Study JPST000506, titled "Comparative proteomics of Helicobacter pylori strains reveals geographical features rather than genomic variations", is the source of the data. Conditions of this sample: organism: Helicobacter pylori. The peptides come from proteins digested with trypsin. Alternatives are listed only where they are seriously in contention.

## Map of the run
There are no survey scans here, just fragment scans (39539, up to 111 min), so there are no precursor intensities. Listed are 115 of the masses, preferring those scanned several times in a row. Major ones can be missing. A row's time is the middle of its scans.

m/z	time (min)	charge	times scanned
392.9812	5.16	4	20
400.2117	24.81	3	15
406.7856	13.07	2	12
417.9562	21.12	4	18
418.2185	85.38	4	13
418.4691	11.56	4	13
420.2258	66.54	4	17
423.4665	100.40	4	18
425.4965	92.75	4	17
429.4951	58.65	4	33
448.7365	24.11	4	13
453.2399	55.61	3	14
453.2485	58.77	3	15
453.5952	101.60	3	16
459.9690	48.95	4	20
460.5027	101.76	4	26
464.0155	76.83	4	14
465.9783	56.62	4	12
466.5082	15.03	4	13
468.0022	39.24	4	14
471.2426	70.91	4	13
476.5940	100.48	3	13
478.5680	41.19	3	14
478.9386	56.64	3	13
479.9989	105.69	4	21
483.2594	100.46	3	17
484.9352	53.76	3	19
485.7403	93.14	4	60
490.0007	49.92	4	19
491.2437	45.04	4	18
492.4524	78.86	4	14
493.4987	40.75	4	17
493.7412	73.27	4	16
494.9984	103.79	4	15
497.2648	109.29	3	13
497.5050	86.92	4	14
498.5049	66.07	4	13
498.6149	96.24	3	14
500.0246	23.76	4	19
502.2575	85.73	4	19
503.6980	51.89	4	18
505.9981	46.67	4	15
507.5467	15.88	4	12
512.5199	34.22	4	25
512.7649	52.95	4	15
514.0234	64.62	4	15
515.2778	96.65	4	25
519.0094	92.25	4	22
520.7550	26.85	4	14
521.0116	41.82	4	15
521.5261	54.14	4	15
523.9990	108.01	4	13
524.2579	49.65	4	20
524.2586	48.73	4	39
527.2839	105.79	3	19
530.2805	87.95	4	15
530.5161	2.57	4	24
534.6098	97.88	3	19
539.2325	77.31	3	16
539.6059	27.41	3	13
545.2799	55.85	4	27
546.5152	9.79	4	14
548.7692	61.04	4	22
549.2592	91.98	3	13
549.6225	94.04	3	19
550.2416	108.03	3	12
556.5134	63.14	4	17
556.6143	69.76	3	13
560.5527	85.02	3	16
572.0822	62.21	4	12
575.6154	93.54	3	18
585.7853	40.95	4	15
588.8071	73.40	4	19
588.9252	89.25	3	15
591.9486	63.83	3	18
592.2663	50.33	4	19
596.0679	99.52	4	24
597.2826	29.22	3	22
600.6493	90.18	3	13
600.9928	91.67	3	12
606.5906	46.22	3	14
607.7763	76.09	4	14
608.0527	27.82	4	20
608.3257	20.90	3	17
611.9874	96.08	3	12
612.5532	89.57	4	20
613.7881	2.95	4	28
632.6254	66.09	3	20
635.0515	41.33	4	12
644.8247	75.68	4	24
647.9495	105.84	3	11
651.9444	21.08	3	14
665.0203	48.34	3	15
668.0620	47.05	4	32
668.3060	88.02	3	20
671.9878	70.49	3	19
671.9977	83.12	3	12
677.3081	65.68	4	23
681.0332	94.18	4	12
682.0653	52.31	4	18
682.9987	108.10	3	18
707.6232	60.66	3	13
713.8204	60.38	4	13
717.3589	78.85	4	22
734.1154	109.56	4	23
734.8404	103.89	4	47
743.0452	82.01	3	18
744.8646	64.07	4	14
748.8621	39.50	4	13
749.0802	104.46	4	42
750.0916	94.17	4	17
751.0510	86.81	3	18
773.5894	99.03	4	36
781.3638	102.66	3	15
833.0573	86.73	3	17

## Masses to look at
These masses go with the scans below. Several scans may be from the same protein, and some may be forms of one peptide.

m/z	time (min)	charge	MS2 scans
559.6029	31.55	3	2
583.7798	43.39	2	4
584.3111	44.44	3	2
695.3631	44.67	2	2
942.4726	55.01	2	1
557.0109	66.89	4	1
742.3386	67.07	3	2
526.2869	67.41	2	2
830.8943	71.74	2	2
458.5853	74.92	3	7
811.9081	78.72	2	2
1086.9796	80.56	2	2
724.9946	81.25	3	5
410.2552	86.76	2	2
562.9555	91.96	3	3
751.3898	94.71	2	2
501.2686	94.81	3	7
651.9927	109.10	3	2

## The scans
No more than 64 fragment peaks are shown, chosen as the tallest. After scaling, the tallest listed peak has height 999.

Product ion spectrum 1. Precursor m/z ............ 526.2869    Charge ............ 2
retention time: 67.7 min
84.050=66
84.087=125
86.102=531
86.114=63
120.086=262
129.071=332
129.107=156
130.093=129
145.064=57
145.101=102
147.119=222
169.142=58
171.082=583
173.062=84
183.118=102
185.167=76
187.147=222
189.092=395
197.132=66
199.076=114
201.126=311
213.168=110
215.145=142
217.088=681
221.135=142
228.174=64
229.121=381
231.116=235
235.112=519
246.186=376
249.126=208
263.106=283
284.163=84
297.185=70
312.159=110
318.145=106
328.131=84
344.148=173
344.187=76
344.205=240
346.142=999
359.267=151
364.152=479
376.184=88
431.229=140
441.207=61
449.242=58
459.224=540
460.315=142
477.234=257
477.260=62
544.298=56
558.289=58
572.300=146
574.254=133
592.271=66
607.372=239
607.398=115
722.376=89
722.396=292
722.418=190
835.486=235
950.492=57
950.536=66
Best match: TDLDFTIVK 0.99
Identified fragments: 129.107 = y1-H2O, 130.093 = y1-NH3, 147.119 = y1, 189.092 = a2, 199.076 = b2-H2O, 217.088 = b2, 228.174 = y2-H2O, 246.186 = y2, 312.159 = b3-H2O, 344.148 = internal DLD, 346.142 = internal DFT-H2O, 359.267 = y3, 364.152 = internal DFT, 460.315 = y4, 477.234 = internal LDFT, 574.254 = b5-H2O, 592.271 = b5, 607.372 = y5, 722.418 = y6, 835.486 = y7, 950.536 = y8

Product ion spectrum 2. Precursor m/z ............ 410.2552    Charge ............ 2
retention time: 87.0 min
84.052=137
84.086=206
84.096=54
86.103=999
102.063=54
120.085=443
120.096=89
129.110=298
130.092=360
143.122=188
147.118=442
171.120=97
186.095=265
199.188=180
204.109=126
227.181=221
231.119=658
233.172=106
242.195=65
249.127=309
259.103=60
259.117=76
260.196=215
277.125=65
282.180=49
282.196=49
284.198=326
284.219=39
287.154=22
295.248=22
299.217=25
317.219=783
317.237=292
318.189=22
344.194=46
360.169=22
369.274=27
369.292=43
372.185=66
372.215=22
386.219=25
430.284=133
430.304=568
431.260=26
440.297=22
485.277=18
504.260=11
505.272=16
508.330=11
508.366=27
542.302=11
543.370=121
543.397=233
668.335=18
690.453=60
Best match: EFLLGLK 0.98
Identified fragments: 147.118 = y1, 249.127 = a2, 259.103 = b2-H2O, 260.196 = y2, 277.125 = b2, 284.198 = internal LLG, 317.219 = y3, 372.185 = b3-H2O, 430.304 = y4, 431.260 = internal FLLG, 485.277 = b4-H2O, 542.302 = b5-H2O, 543.397 = y5, 690.453 = y6

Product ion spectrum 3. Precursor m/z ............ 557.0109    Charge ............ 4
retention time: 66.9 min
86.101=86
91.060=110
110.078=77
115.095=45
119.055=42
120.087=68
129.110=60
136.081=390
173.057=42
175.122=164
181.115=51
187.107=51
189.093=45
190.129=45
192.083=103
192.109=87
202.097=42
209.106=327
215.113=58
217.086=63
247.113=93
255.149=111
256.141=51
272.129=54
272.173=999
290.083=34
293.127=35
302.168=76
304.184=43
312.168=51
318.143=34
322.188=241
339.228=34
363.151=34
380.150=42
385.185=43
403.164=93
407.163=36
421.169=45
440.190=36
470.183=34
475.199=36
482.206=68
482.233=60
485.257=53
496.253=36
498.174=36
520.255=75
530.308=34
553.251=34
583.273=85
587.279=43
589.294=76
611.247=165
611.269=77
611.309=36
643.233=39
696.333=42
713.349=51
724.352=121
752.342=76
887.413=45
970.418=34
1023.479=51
Best match: AHLC(+57.02)EIYTDVDGVYTTDPR 0.99
Identified fragments: 173.057 = internal DG, 175.122 = y1, 181.115 = a2, 209.106 = b2, 217.086 = internal TD, 255.149 = y2-NH3, 272.129 = internal VDG, 272.173 = y2, 290.083 = internal C(+57.02)E, 304.184 = b3-H2O, 322.188 = b3, 380.150 = internal YTD, 403.164 = internal LC(+57.02)E, 482.206 = b4, 553.251 = y10-NH3^2, 583.273 = a5, 589.294 = y5, 611.269 = b5, 724.352 = b6, 752.342 = y6, 887.413 = b7, 970.418 = b8-H2O, 1023.479 = y9

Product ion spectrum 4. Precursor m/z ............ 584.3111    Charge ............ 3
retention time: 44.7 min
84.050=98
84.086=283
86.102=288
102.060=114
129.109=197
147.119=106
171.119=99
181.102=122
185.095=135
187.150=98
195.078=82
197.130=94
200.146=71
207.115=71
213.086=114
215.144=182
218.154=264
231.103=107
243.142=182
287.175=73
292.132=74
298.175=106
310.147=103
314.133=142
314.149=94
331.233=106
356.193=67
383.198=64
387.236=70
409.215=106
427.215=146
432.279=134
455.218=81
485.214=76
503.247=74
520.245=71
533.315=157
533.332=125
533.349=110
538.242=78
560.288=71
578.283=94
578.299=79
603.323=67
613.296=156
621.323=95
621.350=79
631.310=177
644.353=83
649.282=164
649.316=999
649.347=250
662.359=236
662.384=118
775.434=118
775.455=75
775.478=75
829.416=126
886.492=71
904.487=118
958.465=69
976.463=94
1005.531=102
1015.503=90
Best match: KGTSFGAPTELETTLAK 0.99
Identified fragments: 218.154 = y2, 287.175 = b3, 292.132 = internal SFG, 331.233 = y3, 356.193 = b4-H2O, 432.279 = y4, 503.247 = b5-H2O, 533.332 = y5, 560.288 = b6-H2O, 578.299 = b6, 631.310 = b7-H2O, 644.353 = y6-H2O, 649.316 = b7, 662.384 = y6, 775.455 = y7, 829.416 = b9-H2O, 886.492 = y8-H2O, 904.487 = y8, 958.465 = b10-H2O, 976.463 = b10, 1005.531 = y9

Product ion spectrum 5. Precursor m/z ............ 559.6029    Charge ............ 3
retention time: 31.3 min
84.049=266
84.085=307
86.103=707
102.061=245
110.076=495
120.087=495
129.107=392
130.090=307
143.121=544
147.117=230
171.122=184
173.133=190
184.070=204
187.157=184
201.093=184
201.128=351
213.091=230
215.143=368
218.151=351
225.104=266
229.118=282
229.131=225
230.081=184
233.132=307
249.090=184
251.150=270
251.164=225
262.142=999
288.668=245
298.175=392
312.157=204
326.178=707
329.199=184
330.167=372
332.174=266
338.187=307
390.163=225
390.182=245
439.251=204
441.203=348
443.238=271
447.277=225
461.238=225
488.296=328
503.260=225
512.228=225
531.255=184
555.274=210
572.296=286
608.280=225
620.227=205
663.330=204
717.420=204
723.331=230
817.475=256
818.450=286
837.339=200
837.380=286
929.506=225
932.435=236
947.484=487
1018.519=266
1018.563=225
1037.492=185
Best match: M(+15.99)ELLHSINDFNEAK 0.99
Identified fragments: 130.090 = y1-NH3, 147.117 = y1, 201.128 = y2-NH3, 213.091 = b2-CH4SO, 218.151 = y2, 249.090 = a2, 330.167 = y3-NH3, 338.187 = internal LHS, 390.163 = b3, 439.251 = b4-CH4SO, 443.238 = y4-H2O, 461.238 = y4, 503.260 = b4, 723.331 = y6, 837.380 = y7, 932.435 = y8-H2O, 1037.492 = y9

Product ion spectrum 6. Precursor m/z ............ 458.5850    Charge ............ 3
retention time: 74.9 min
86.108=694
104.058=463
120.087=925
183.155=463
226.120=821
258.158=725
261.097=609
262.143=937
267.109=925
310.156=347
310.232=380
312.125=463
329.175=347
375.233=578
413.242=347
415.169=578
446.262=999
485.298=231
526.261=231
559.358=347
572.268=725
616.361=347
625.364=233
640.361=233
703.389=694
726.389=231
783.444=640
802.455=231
Best match: METPIVSGIALDK 0.99
Identified fragments: 261.097 = b2, 262.143 = y2, 375.233 = y3, 413.242 = internal IALD, 446.262 = y4, 559.358 = y5, 572.268 = b5, 616.361 = y6, 703.389 = y7, 802.455 = y8

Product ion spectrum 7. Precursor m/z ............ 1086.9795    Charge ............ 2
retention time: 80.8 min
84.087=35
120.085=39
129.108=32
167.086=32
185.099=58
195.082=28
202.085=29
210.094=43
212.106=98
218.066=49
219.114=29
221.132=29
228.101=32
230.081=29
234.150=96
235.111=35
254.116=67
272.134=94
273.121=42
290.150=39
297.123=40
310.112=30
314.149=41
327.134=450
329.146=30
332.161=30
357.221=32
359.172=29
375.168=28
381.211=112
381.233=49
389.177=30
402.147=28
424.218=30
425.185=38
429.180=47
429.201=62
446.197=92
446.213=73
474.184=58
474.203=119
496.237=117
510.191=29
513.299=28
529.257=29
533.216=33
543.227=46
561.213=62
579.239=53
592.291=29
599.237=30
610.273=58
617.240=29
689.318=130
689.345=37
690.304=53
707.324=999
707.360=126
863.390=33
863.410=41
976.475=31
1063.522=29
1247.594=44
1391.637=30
Best match: AGSGC(+57.02)TTFGSPSSLGVPNDFSK 0.99
Identified fragments: 234.150 = y2, 273.121 = b4, 381.211 = y3, 389.177 = internal FGSP, 474.184 = internal PNDF, 496.237 = y4, 510.191 = internal C(+57.02)TTF, 561.213 = internal PNDFS, 592.291 = y5-H2O, 610.273 = y5, 617.240 = b7-H2O, 689.318 = y6-H2O, 690.304 = y6-NH3, 707.324 = y6, 863.410 = y8, 976.475 = y9, 1063.522 = y10, 1247.594 = y12, 1391.637 = y14

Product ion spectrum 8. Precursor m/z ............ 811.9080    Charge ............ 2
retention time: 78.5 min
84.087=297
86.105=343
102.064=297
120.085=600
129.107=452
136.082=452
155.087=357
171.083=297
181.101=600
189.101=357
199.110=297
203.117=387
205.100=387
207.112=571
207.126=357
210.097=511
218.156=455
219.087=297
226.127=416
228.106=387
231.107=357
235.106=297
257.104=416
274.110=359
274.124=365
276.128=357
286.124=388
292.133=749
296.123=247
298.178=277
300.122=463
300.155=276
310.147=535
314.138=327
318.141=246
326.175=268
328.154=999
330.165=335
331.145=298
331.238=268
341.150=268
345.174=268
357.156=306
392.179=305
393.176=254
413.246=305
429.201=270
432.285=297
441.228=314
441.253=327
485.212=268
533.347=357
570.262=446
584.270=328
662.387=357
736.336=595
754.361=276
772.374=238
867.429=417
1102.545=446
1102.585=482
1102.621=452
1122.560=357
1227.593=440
Compared with scan 4, this peptide measures about 128.11 Da lighter. Shared peaks include that scan's y2, y3, y4 and y6.
Best match: GTSFGAPTELETTLAK 0.90
Identified fragments: 120.085 = immonium F, 129.107 = y1-H2O, 218.156 = y2, 228.106 = b3-H2O, 331.238 = y3, 393.176 = b4, 432.285 = y4, 533.347 = y5, 662.387 = y6, 1102.585 = y10

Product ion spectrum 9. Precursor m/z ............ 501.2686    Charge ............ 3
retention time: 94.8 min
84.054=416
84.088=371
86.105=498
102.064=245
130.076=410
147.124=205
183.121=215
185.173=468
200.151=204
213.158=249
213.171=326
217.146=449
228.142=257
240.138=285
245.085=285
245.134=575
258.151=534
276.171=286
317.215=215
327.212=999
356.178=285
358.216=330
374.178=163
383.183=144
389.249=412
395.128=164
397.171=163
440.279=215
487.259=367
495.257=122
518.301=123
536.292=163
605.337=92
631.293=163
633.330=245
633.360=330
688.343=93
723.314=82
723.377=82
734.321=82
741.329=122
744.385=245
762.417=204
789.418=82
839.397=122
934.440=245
Best match: VLNLQGDEPFLEK 0.99
Identified fragments: 213.158 = b2, 258.151 = y2-H2O, 327.212 = b3, 358.216 = internal PFL, 389.249 = y3, 440.279 = b4, 487.259 = internal EPFL, 495.257 = prec-H2O^3, 518.301 = y4-H2O, 536.292 = y4, 633.360 = y5, 723.377 = b7-NH3, 744.385 = y6-H2O, 762.417 = y6, 934.440 = y8

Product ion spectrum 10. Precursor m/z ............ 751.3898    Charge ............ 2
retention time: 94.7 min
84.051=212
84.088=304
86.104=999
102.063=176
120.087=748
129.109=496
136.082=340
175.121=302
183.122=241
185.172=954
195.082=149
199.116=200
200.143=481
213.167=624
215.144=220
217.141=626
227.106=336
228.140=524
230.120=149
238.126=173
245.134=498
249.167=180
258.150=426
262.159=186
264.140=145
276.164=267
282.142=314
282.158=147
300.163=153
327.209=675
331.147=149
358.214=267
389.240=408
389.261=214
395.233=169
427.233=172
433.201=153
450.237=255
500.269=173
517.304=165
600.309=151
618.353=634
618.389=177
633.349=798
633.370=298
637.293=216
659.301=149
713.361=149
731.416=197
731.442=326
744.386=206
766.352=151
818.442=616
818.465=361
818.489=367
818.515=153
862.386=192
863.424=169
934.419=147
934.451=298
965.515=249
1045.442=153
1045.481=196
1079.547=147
The same neutral mass as scan 9, at another charge and at about the same time. Shared peaks include scan 9's b3, y3, y5 and y8.
Best match: VLNLQGDEPFLEK 0.99
Identified fragments: 185.172 = a2, 213.167 = b2, 258.150 = y2-H2O, 276.164 = y2, 327.209 = b3, 358.214 = internal PFL, 389.240 = y3, 633.370 = y5, 744.386 = y6-H2O, 934.451 = y8, 1045.481 = y9-NH3

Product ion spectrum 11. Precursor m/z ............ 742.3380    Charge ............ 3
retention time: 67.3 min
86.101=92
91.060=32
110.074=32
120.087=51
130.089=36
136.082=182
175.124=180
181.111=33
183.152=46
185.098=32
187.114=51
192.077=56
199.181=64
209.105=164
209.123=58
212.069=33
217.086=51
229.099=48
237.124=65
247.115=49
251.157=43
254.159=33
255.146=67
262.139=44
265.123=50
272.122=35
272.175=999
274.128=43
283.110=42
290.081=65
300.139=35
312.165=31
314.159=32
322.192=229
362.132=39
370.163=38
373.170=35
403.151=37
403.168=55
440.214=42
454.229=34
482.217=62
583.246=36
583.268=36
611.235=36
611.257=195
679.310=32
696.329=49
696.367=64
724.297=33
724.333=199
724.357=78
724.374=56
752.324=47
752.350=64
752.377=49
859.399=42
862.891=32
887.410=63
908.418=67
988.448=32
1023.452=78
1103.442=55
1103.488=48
The same neutral mass as scan 3, in a different charge state and at about the same time. Recurring here: scan 3's b2, b3, b4, b5, b7, y1, y2 and y6.
Best match: AHLC(+57.02)EIYTDVDGVYTTDPR 0.99
Identified fragments: 110.074 = immonium H, 175.124 = y1, 181.111 = a2, 185.098 = y3-H2O^2, 209.105 = b2, 217.086 = internal TD, 237.124 = internal YT-CO, 254.159 = y2-H2O, 255.146 = y2-NH3, 265.123 = internal YT, 272.122 = internal VDG, 272.175 = y2, 290.081 = internal C(+57.02)E, 322.192 = b3, 370.163 = y3-NH3, 403.168 = internal LC(+57.02)E, 454.229 = a4, 482.217 = b4, 583.268 = a5, 611.257 = b5, 724.333 = b6, 752.350 = y6, 859.399 = a7, 887.410 = b7, 908.418 = y8, 988.448 = b8, 1023.452 = y9, 1103.488 = b9

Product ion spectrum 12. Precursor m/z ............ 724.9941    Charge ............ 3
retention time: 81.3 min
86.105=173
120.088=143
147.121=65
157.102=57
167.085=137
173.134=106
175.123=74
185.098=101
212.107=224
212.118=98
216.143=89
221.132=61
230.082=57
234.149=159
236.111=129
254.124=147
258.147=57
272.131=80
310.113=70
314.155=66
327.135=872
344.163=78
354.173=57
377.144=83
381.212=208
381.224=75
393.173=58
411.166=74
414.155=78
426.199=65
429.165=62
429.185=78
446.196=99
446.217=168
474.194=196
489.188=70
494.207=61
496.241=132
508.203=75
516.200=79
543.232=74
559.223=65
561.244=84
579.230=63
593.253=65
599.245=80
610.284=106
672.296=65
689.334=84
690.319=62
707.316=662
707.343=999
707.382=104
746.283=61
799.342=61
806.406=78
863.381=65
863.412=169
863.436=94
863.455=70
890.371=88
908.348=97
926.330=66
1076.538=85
The same neutral mass as scan 7, at another charge and at about the same time. Recurring here: that scan's y2, y3, y4 and y5.
Best match: AGSGC(+57.02)TTFGSPSSLGVPNDFSK 0.90
Identified fragments: 234.149 = y2, 258.147 = internal SLG, 327.135 = internal PND, 354.173 = y6^2, 377.144 = internal NDF, 381.212 = y3, 393.173 = internal TFGS, 426.199 = internal VPND, 474.194 = internal PNDF, 496.241 = y4, 516.200 = b6-H2O, 593.253 = y5-NH3, 610.284 = y5, 689.334 = y6-H2O, 690.319 = y6-NH3, 707.343 = y6, 806.406 = y7, 863.436 = y8, 908.348 = b10-H2O

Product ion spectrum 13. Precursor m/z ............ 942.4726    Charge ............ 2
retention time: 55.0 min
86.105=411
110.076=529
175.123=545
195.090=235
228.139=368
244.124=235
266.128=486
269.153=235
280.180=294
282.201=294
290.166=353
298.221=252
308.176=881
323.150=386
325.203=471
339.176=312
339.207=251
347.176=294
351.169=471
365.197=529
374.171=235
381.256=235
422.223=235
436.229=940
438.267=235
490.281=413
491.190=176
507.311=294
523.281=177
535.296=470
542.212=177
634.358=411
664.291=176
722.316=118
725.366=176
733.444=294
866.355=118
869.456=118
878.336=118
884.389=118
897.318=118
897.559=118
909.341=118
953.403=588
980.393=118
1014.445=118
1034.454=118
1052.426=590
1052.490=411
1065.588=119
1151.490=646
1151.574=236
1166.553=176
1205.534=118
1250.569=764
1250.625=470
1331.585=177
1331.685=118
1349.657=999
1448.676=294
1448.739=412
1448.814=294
Best match: LGHQVVVVVSAMSGETDR 0.99
Identified fragments: 175.123 = y1, 280.180 = a3, 290.166 = b3-H2O, 308.176 = b3, 323.150 = internal GHQ, 365.197 = internal HQV, 374.171 = y3-NH3, 422.223 = internal GHQV, 436.229 = b4, 507.311 = a5, 535.296 = b5, 634.358 = b6, 664.291 = y6, 733.444 = b7, 866.355 = y8, 953.403 = y9, 1034.454 = y10-H2O, 1052.490 = y10, 1151.574 = y11, 1250.625 = y12, 1331.685 = y13-H2O, 1349.657 = y13, 1448.739 = y14

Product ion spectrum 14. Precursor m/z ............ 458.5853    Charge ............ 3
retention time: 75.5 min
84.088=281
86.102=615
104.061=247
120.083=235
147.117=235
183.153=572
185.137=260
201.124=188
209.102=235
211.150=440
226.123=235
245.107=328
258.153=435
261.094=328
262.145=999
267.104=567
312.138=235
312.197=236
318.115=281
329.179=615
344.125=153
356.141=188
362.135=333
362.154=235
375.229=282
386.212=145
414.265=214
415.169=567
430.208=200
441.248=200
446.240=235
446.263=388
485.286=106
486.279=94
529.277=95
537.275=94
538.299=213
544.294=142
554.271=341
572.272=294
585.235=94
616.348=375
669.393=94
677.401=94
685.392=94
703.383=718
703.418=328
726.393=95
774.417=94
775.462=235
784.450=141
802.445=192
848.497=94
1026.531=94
The same precursor as scan 6. Shared peaks include scan 6's b2, b5, y2, y3, y4, y6, y7 and y8.
Best match: METPIVSGIALDK 0.99
Identified fragments: 147.117 = y1, 245.107 = y2-NH3, 261.094 = b2, 262.145 = y2, 312.197 = internal TPI, 329.179 = internal SGIA, 344.125 = b3-H2O, 362.135 = b3, 375.229 = y3, 446.263 = y4, 554.271 = b5-H2O, 572.272 = b5, 616.348 = y6, 685.392 = y7-H2O, 703.383 = y7, 784.450 = y8-H2O, 802.445 = y8

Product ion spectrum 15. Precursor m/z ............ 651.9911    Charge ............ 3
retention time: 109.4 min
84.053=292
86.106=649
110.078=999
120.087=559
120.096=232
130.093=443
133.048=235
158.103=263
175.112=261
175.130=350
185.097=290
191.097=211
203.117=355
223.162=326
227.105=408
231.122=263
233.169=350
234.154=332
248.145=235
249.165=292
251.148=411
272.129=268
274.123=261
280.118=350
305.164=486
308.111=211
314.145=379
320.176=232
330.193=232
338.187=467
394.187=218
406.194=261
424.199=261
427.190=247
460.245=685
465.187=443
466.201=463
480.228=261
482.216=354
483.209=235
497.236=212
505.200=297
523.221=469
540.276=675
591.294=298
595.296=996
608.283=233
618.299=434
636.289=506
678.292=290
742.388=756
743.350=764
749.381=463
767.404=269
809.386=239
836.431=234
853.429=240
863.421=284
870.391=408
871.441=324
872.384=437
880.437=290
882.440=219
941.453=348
Best match: ENAHALLMPSLVSMPESK 0.90
Identified fragments: 234.154 = y2, 460.245 = y4, 480.228 = b9-H2O^2, 505.200 = b5-H2O, 523.221 = b5, 591.294 = y5, 618.299 = b6-H2O, 636.289 = b6, 678.292 = y6, 749.381 = b7, 863.421 = b8-NH3, 880.437 = b8

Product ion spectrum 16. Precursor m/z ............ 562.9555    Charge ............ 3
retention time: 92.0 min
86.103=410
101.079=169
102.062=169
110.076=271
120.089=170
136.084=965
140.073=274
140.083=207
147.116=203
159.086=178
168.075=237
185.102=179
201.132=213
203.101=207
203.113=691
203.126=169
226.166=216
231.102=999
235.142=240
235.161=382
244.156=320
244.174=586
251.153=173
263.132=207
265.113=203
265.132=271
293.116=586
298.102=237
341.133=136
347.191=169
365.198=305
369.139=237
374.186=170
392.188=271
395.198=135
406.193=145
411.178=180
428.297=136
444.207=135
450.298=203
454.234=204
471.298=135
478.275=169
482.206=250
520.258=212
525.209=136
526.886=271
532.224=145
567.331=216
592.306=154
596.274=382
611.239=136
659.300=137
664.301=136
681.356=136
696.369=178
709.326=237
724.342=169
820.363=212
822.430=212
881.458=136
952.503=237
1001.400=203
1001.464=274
Best match: TEVYELAC(+57.02)HLNIPK 0.90
Identified fragments: 147.116 = y1, 203.101 = a2, 231.102 = b2, 244.174 = y2, 471.298 = y4, 567.331 = y5-NH3, 881.458 = y7, 952.503 = y8

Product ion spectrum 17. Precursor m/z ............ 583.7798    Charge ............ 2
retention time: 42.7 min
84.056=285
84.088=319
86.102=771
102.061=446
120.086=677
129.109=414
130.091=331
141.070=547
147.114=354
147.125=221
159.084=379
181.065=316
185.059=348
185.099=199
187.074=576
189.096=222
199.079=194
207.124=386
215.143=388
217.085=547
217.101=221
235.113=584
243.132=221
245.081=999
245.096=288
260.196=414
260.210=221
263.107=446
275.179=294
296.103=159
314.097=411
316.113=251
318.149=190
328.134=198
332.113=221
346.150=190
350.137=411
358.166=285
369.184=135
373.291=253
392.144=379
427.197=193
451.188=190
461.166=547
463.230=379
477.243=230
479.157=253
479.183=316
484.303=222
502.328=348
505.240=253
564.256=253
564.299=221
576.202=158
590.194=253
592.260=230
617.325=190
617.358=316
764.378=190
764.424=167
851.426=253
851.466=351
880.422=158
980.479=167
Best match: ADESFDEIIK 0.99
Identified fragments: 130.091 = y1-NH3, 147.114 = y1, 159.084 = a2, 187.074 = b2, 260.196 = y2, 316.113 = b3, 373.291 = y3, 484.303 = y4-H2O, 502.328 = y4, 617.358 = y5, 764.424 = y6, 851.466 = y7, 980.479 = y8

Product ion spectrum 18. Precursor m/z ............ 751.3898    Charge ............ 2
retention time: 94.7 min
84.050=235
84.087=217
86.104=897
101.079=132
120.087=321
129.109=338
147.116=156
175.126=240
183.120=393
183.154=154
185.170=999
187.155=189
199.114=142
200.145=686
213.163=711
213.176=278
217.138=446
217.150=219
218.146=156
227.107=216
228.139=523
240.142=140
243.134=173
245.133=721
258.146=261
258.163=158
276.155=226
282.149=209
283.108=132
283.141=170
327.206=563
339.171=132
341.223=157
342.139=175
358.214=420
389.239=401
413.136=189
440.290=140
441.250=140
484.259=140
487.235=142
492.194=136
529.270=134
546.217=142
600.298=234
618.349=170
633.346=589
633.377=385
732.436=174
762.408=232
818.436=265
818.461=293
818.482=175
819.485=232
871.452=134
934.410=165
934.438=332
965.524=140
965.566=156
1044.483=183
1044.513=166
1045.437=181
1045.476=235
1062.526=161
The same precursor as scan 10 and at about the same time. Shared peaks include that scan's b2, b3, y3 and y8.
Best match: VLNLQGDEPFLEK 0.99
Identified fragments: 147.116 = y1, 185.170 = a2, 213.163 = b2, 258.146 = y2-H2O, 276.155 = y2, 327.206 = b3, 341.223 = internal LNL, 358.214 = internal PFL, 389.239 = y3, 440.290 = b4, 633.346 = y5, 762.408 = y6, 934.438 = y8, 1044.513 = y9-H2O, 1045.476 = y9-NH3, 1062.526 = y9

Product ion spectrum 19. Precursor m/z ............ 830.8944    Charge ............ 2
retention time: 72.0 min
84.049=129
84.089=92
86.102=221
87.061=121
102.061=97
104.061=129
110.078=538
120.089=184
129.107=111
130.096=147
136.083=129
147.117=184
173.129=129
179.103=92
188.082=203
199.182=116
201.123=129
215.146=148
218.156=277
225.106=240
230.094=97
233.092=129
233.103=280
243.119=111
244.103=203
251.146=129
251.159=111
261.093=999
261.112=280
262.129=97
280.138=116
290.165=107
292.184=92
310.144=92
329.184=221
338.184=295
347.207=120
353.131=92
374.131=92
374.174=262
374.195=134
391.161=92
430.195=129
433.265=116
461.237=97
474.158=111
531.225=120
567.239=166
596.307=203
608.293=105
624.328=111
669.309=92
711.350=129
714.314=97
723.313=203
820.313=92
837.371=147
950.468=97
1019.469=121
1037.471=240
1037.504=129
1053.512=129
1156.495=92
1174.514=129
Relative to scan 5, this peptide measures about 16.01 Da lighter. Recurring here: that scan's y1, y2, y4, y7 and y9.
Best match: MELLHSINDFNEAK 0.99
Identified fragments: 147.117 = y1, 201.123 = y2-NH3, 218.156 = y2, 233.092 = a2, 261.093 = b2, 329.184 = y3-H2O, 338.184 = internal LHS, 347.207 = y3, 374.174 = b3, 391.161 = internal FNE, 430.195 = internal SIND, 461.237 = y4, 608.293 = y5, 624.328 = b5, 711.350 = b6, 723.313 = y6, 837.371 = y7, 950.468 = y8, 1019.469 = y9-H2O, 1037.504 = y9, 1053.512 = b9, 1156.495 = y10-H2O, 1174.514 = y10

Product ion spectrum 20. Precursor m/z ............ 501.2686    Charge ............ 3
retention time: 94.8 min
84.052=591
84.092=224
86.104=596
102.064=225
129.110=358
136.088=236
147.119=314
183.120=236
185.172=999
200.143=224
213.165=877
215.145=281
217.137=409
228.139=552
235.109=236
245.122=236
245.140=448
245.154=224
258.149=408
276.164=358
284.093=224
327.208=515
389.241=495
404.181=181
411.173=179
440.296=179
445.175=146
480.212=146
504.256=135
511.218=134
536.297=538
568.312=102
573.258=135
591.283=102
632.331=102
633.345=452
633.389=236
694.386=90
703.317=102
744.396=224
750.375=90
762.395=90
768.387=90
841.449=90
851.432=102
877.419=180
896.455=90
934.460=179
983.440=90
The same precursor as scan 9 and at about the same time. Recurring here: scan 9's b3, y3, y4, y5 and y8.
Best match: VLNLQGDEPFLEK 0.99
Identified fragments: 147.119 = y1, 185.172 = a2, 200.143 = internal LN-CO, 213.165 = b2, 228.139 = internal LN, 258.149 = y2-H2O, 276.164 = y2, 327.208 = b3, 389.241 = y3, 440.296 = b4, 536.297 = y4, 633.345 = y5, 744.396 = y6-H2O, 762.395 = y6, 851.432 = b8-H2O, 877.419 = y7, 934.460 = y8

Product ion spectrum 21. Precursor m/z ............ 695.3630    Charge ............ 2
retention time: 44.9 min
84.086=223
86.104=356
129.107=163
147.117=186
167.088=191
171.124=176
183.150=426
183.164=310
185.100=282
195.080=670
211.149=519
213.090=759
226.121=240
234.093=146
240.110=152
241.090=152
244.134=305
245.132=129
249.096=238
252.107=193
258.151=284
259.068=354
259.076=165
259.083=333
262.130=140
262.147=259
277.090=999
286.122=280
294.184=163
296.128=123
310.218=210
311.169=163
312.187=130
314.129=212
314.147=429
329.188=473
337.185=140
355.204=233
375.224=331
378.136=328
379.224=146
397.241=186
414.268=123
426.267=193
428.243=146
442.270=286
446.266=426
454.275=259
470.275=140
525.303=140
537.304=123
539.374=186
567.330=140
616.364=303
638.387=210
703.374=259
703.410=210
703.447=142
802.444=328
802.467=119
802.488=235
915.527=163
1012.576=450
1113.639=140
Against scan 14, this peptide measures about 15.98 Da heavier. Recurring here: that scan's y1, y2, y3 and y4.
Best match: M(+15.99)ETPIVSGIALDK 0.99
Identified fragments: 147.117 = y1, 213.090 = b2-CH4SO, 244.134 = y2-H2O, 249.096 = a2, 259.076 = b2-H2O, 262.147 = y2, 277.090 = b2, 310.218 = internal PIV, 329.188 = internal SGIA, 375.224 = y3, 378.136 = b3, 397.241 = internal PIVS, 428.243 = y4-H2O, 446.266 = y4, 616.364 = y6, 703.410 = y7, 802.467 = y8, 915.527 = y9, 1012.576 = y10, 1113.639 = y11

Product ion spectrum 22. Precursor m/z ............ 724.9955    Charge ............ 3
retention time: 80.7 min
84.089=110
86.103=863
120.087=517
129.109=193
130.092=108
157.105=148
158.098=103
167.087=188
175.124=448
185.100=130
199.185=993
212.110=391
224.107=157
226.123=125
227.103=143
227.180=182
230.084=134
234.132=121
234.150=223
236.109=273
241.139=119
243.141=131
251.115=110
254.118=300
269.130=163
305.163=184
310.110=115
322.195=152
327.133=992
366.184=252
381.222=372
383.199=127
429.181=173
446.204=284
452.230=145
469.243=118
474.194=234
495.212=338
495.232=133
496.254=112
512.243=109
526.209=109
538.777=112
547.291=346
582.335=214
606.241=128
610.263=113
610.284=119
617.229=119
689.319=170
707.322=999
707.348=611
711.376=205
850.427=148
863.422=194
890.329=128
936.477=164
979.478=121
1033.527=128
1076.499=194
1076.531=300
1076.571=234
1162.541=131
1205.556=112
Same precursor as scan 12. The peaks in common include scan 12's y2, y3, y5, y6 and y8.
Best match: AGSGC(+57.02)TTFGSPSSLGVPNDFSK 0.90
Identified fragments: 130.092 = y1-NH3, 234.150 = y2, 381.222 = y3, 496.254 = y4, 610.284 = y5, 617.229 = b7-H2O, 689.319 = y6-H2O, 707.348 = y6, 863.422 = y8, 979.478 = y19^2

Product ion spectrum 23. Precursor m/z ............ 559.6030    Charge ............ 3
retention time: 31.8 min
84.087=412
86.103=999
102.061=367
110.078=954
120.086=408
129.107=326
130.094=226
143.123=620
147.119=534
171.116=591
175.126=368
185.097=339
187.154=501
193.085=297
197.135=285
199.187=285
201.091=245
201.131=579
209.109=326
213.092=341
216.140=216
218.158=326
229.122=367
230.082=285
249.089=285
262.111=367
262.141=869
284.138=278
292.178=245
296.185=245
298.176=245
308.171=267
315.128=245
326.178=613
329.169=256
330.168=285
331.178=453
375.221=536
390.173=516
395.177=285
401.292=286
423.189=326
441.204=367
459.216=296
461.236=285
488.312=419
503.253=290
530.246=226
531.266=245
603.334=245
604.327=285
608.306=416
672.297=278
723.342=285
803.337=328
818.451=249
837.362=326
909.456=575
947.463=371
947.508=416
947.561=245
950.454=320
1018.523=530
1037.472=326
Same precursor as scan 5. Recurring here: scan 5's b3, b4, y4, y6, y7 and y9.
Best match: M(+15.99)ELLHSINDFNEAK 0.99
Identified fragments: 201.131 = y2-NH3, 218.158 = y2, 249.089 = a2, 329.169 = y3-H2O, 330.168 = y3-NH3, 390.173 = b3, 461.236 = y4, 503.253 = b4, 608.306 = y5, 723.342 = y6, 837.362 = y7, 950.454 = y8, 1037.472 = y9

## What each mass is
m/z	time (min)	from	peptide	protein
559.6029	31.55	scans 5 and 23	M(+15.99)ELLHSINDFNEAK	hemL
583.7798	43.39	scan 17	ADESFDEIIK	hemL
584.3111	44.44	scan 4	KGTSFGAPTELETTLAK	hemL
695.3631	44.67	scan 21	M(+15.99)ETPIVSGIALDK	lysC
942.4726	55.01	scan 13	LGHQVVVVVSAMSGETDR	lysC
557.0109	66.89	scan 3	AHLC(+57.02)EIYTDVDGVYTTDPR	lysC
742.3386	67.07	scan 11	AHLC(+57.02)EIYTDVDGVYTTDPR	lysC
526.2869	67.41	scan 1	TDLDFTIVK	lysC
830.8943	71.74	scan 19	MELLHSINDFNEAK	hemL
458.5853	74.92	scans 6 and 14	METPIVSGIALDK	lysC
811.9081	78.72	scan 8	GTSFGAPTELETTLAK	hemL
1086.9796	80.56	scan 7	AGSGC(+57.02)TTFGSPSSLGVPNDFSK	a variant or close relative of hemL
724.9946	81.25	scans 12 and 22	AGSGC(+57.02)TTFGSPSSLGVPNDFSK	a variant or close relative of hemL
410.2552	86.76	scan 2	EFLLGLK	hemL
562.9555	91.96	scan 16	TEVYELAC(+57.02)HLNIPK	nadE
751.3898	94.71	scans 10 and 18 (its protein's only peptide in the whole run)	VLNLQGDEPFLEK	kdsB (rests on one peptide)
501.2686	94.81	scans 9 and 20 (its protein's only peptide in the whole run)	VLNLQGDEPFLEK	kdsB (rests on one peptide)
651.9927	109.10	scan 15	ENAHALLMPSLVSMPESK	a variant or close relative of nadE

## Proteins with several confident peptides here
- Scans 1, 3, 6, 11, 13, 14 and 21: 4 peptides of Aspartokinase (lysC, O25827). These scans cover residues 31-48, 165-183, 250-262 and 306-314 of its 405 residues.
- Scans 2, 4, 5, 7, 8, 12, 17, 19, 22 and 23: 6 peptides of Glutamate-1-semialdehyde 2,1-aminomutase (hemL, P56115) or of its close relatives.
- Scans 15 and 16: 2 peptides of NH(3)-dependent NAD(+) synthetase (nadE, A0AAW8XD34) or of its close relatives.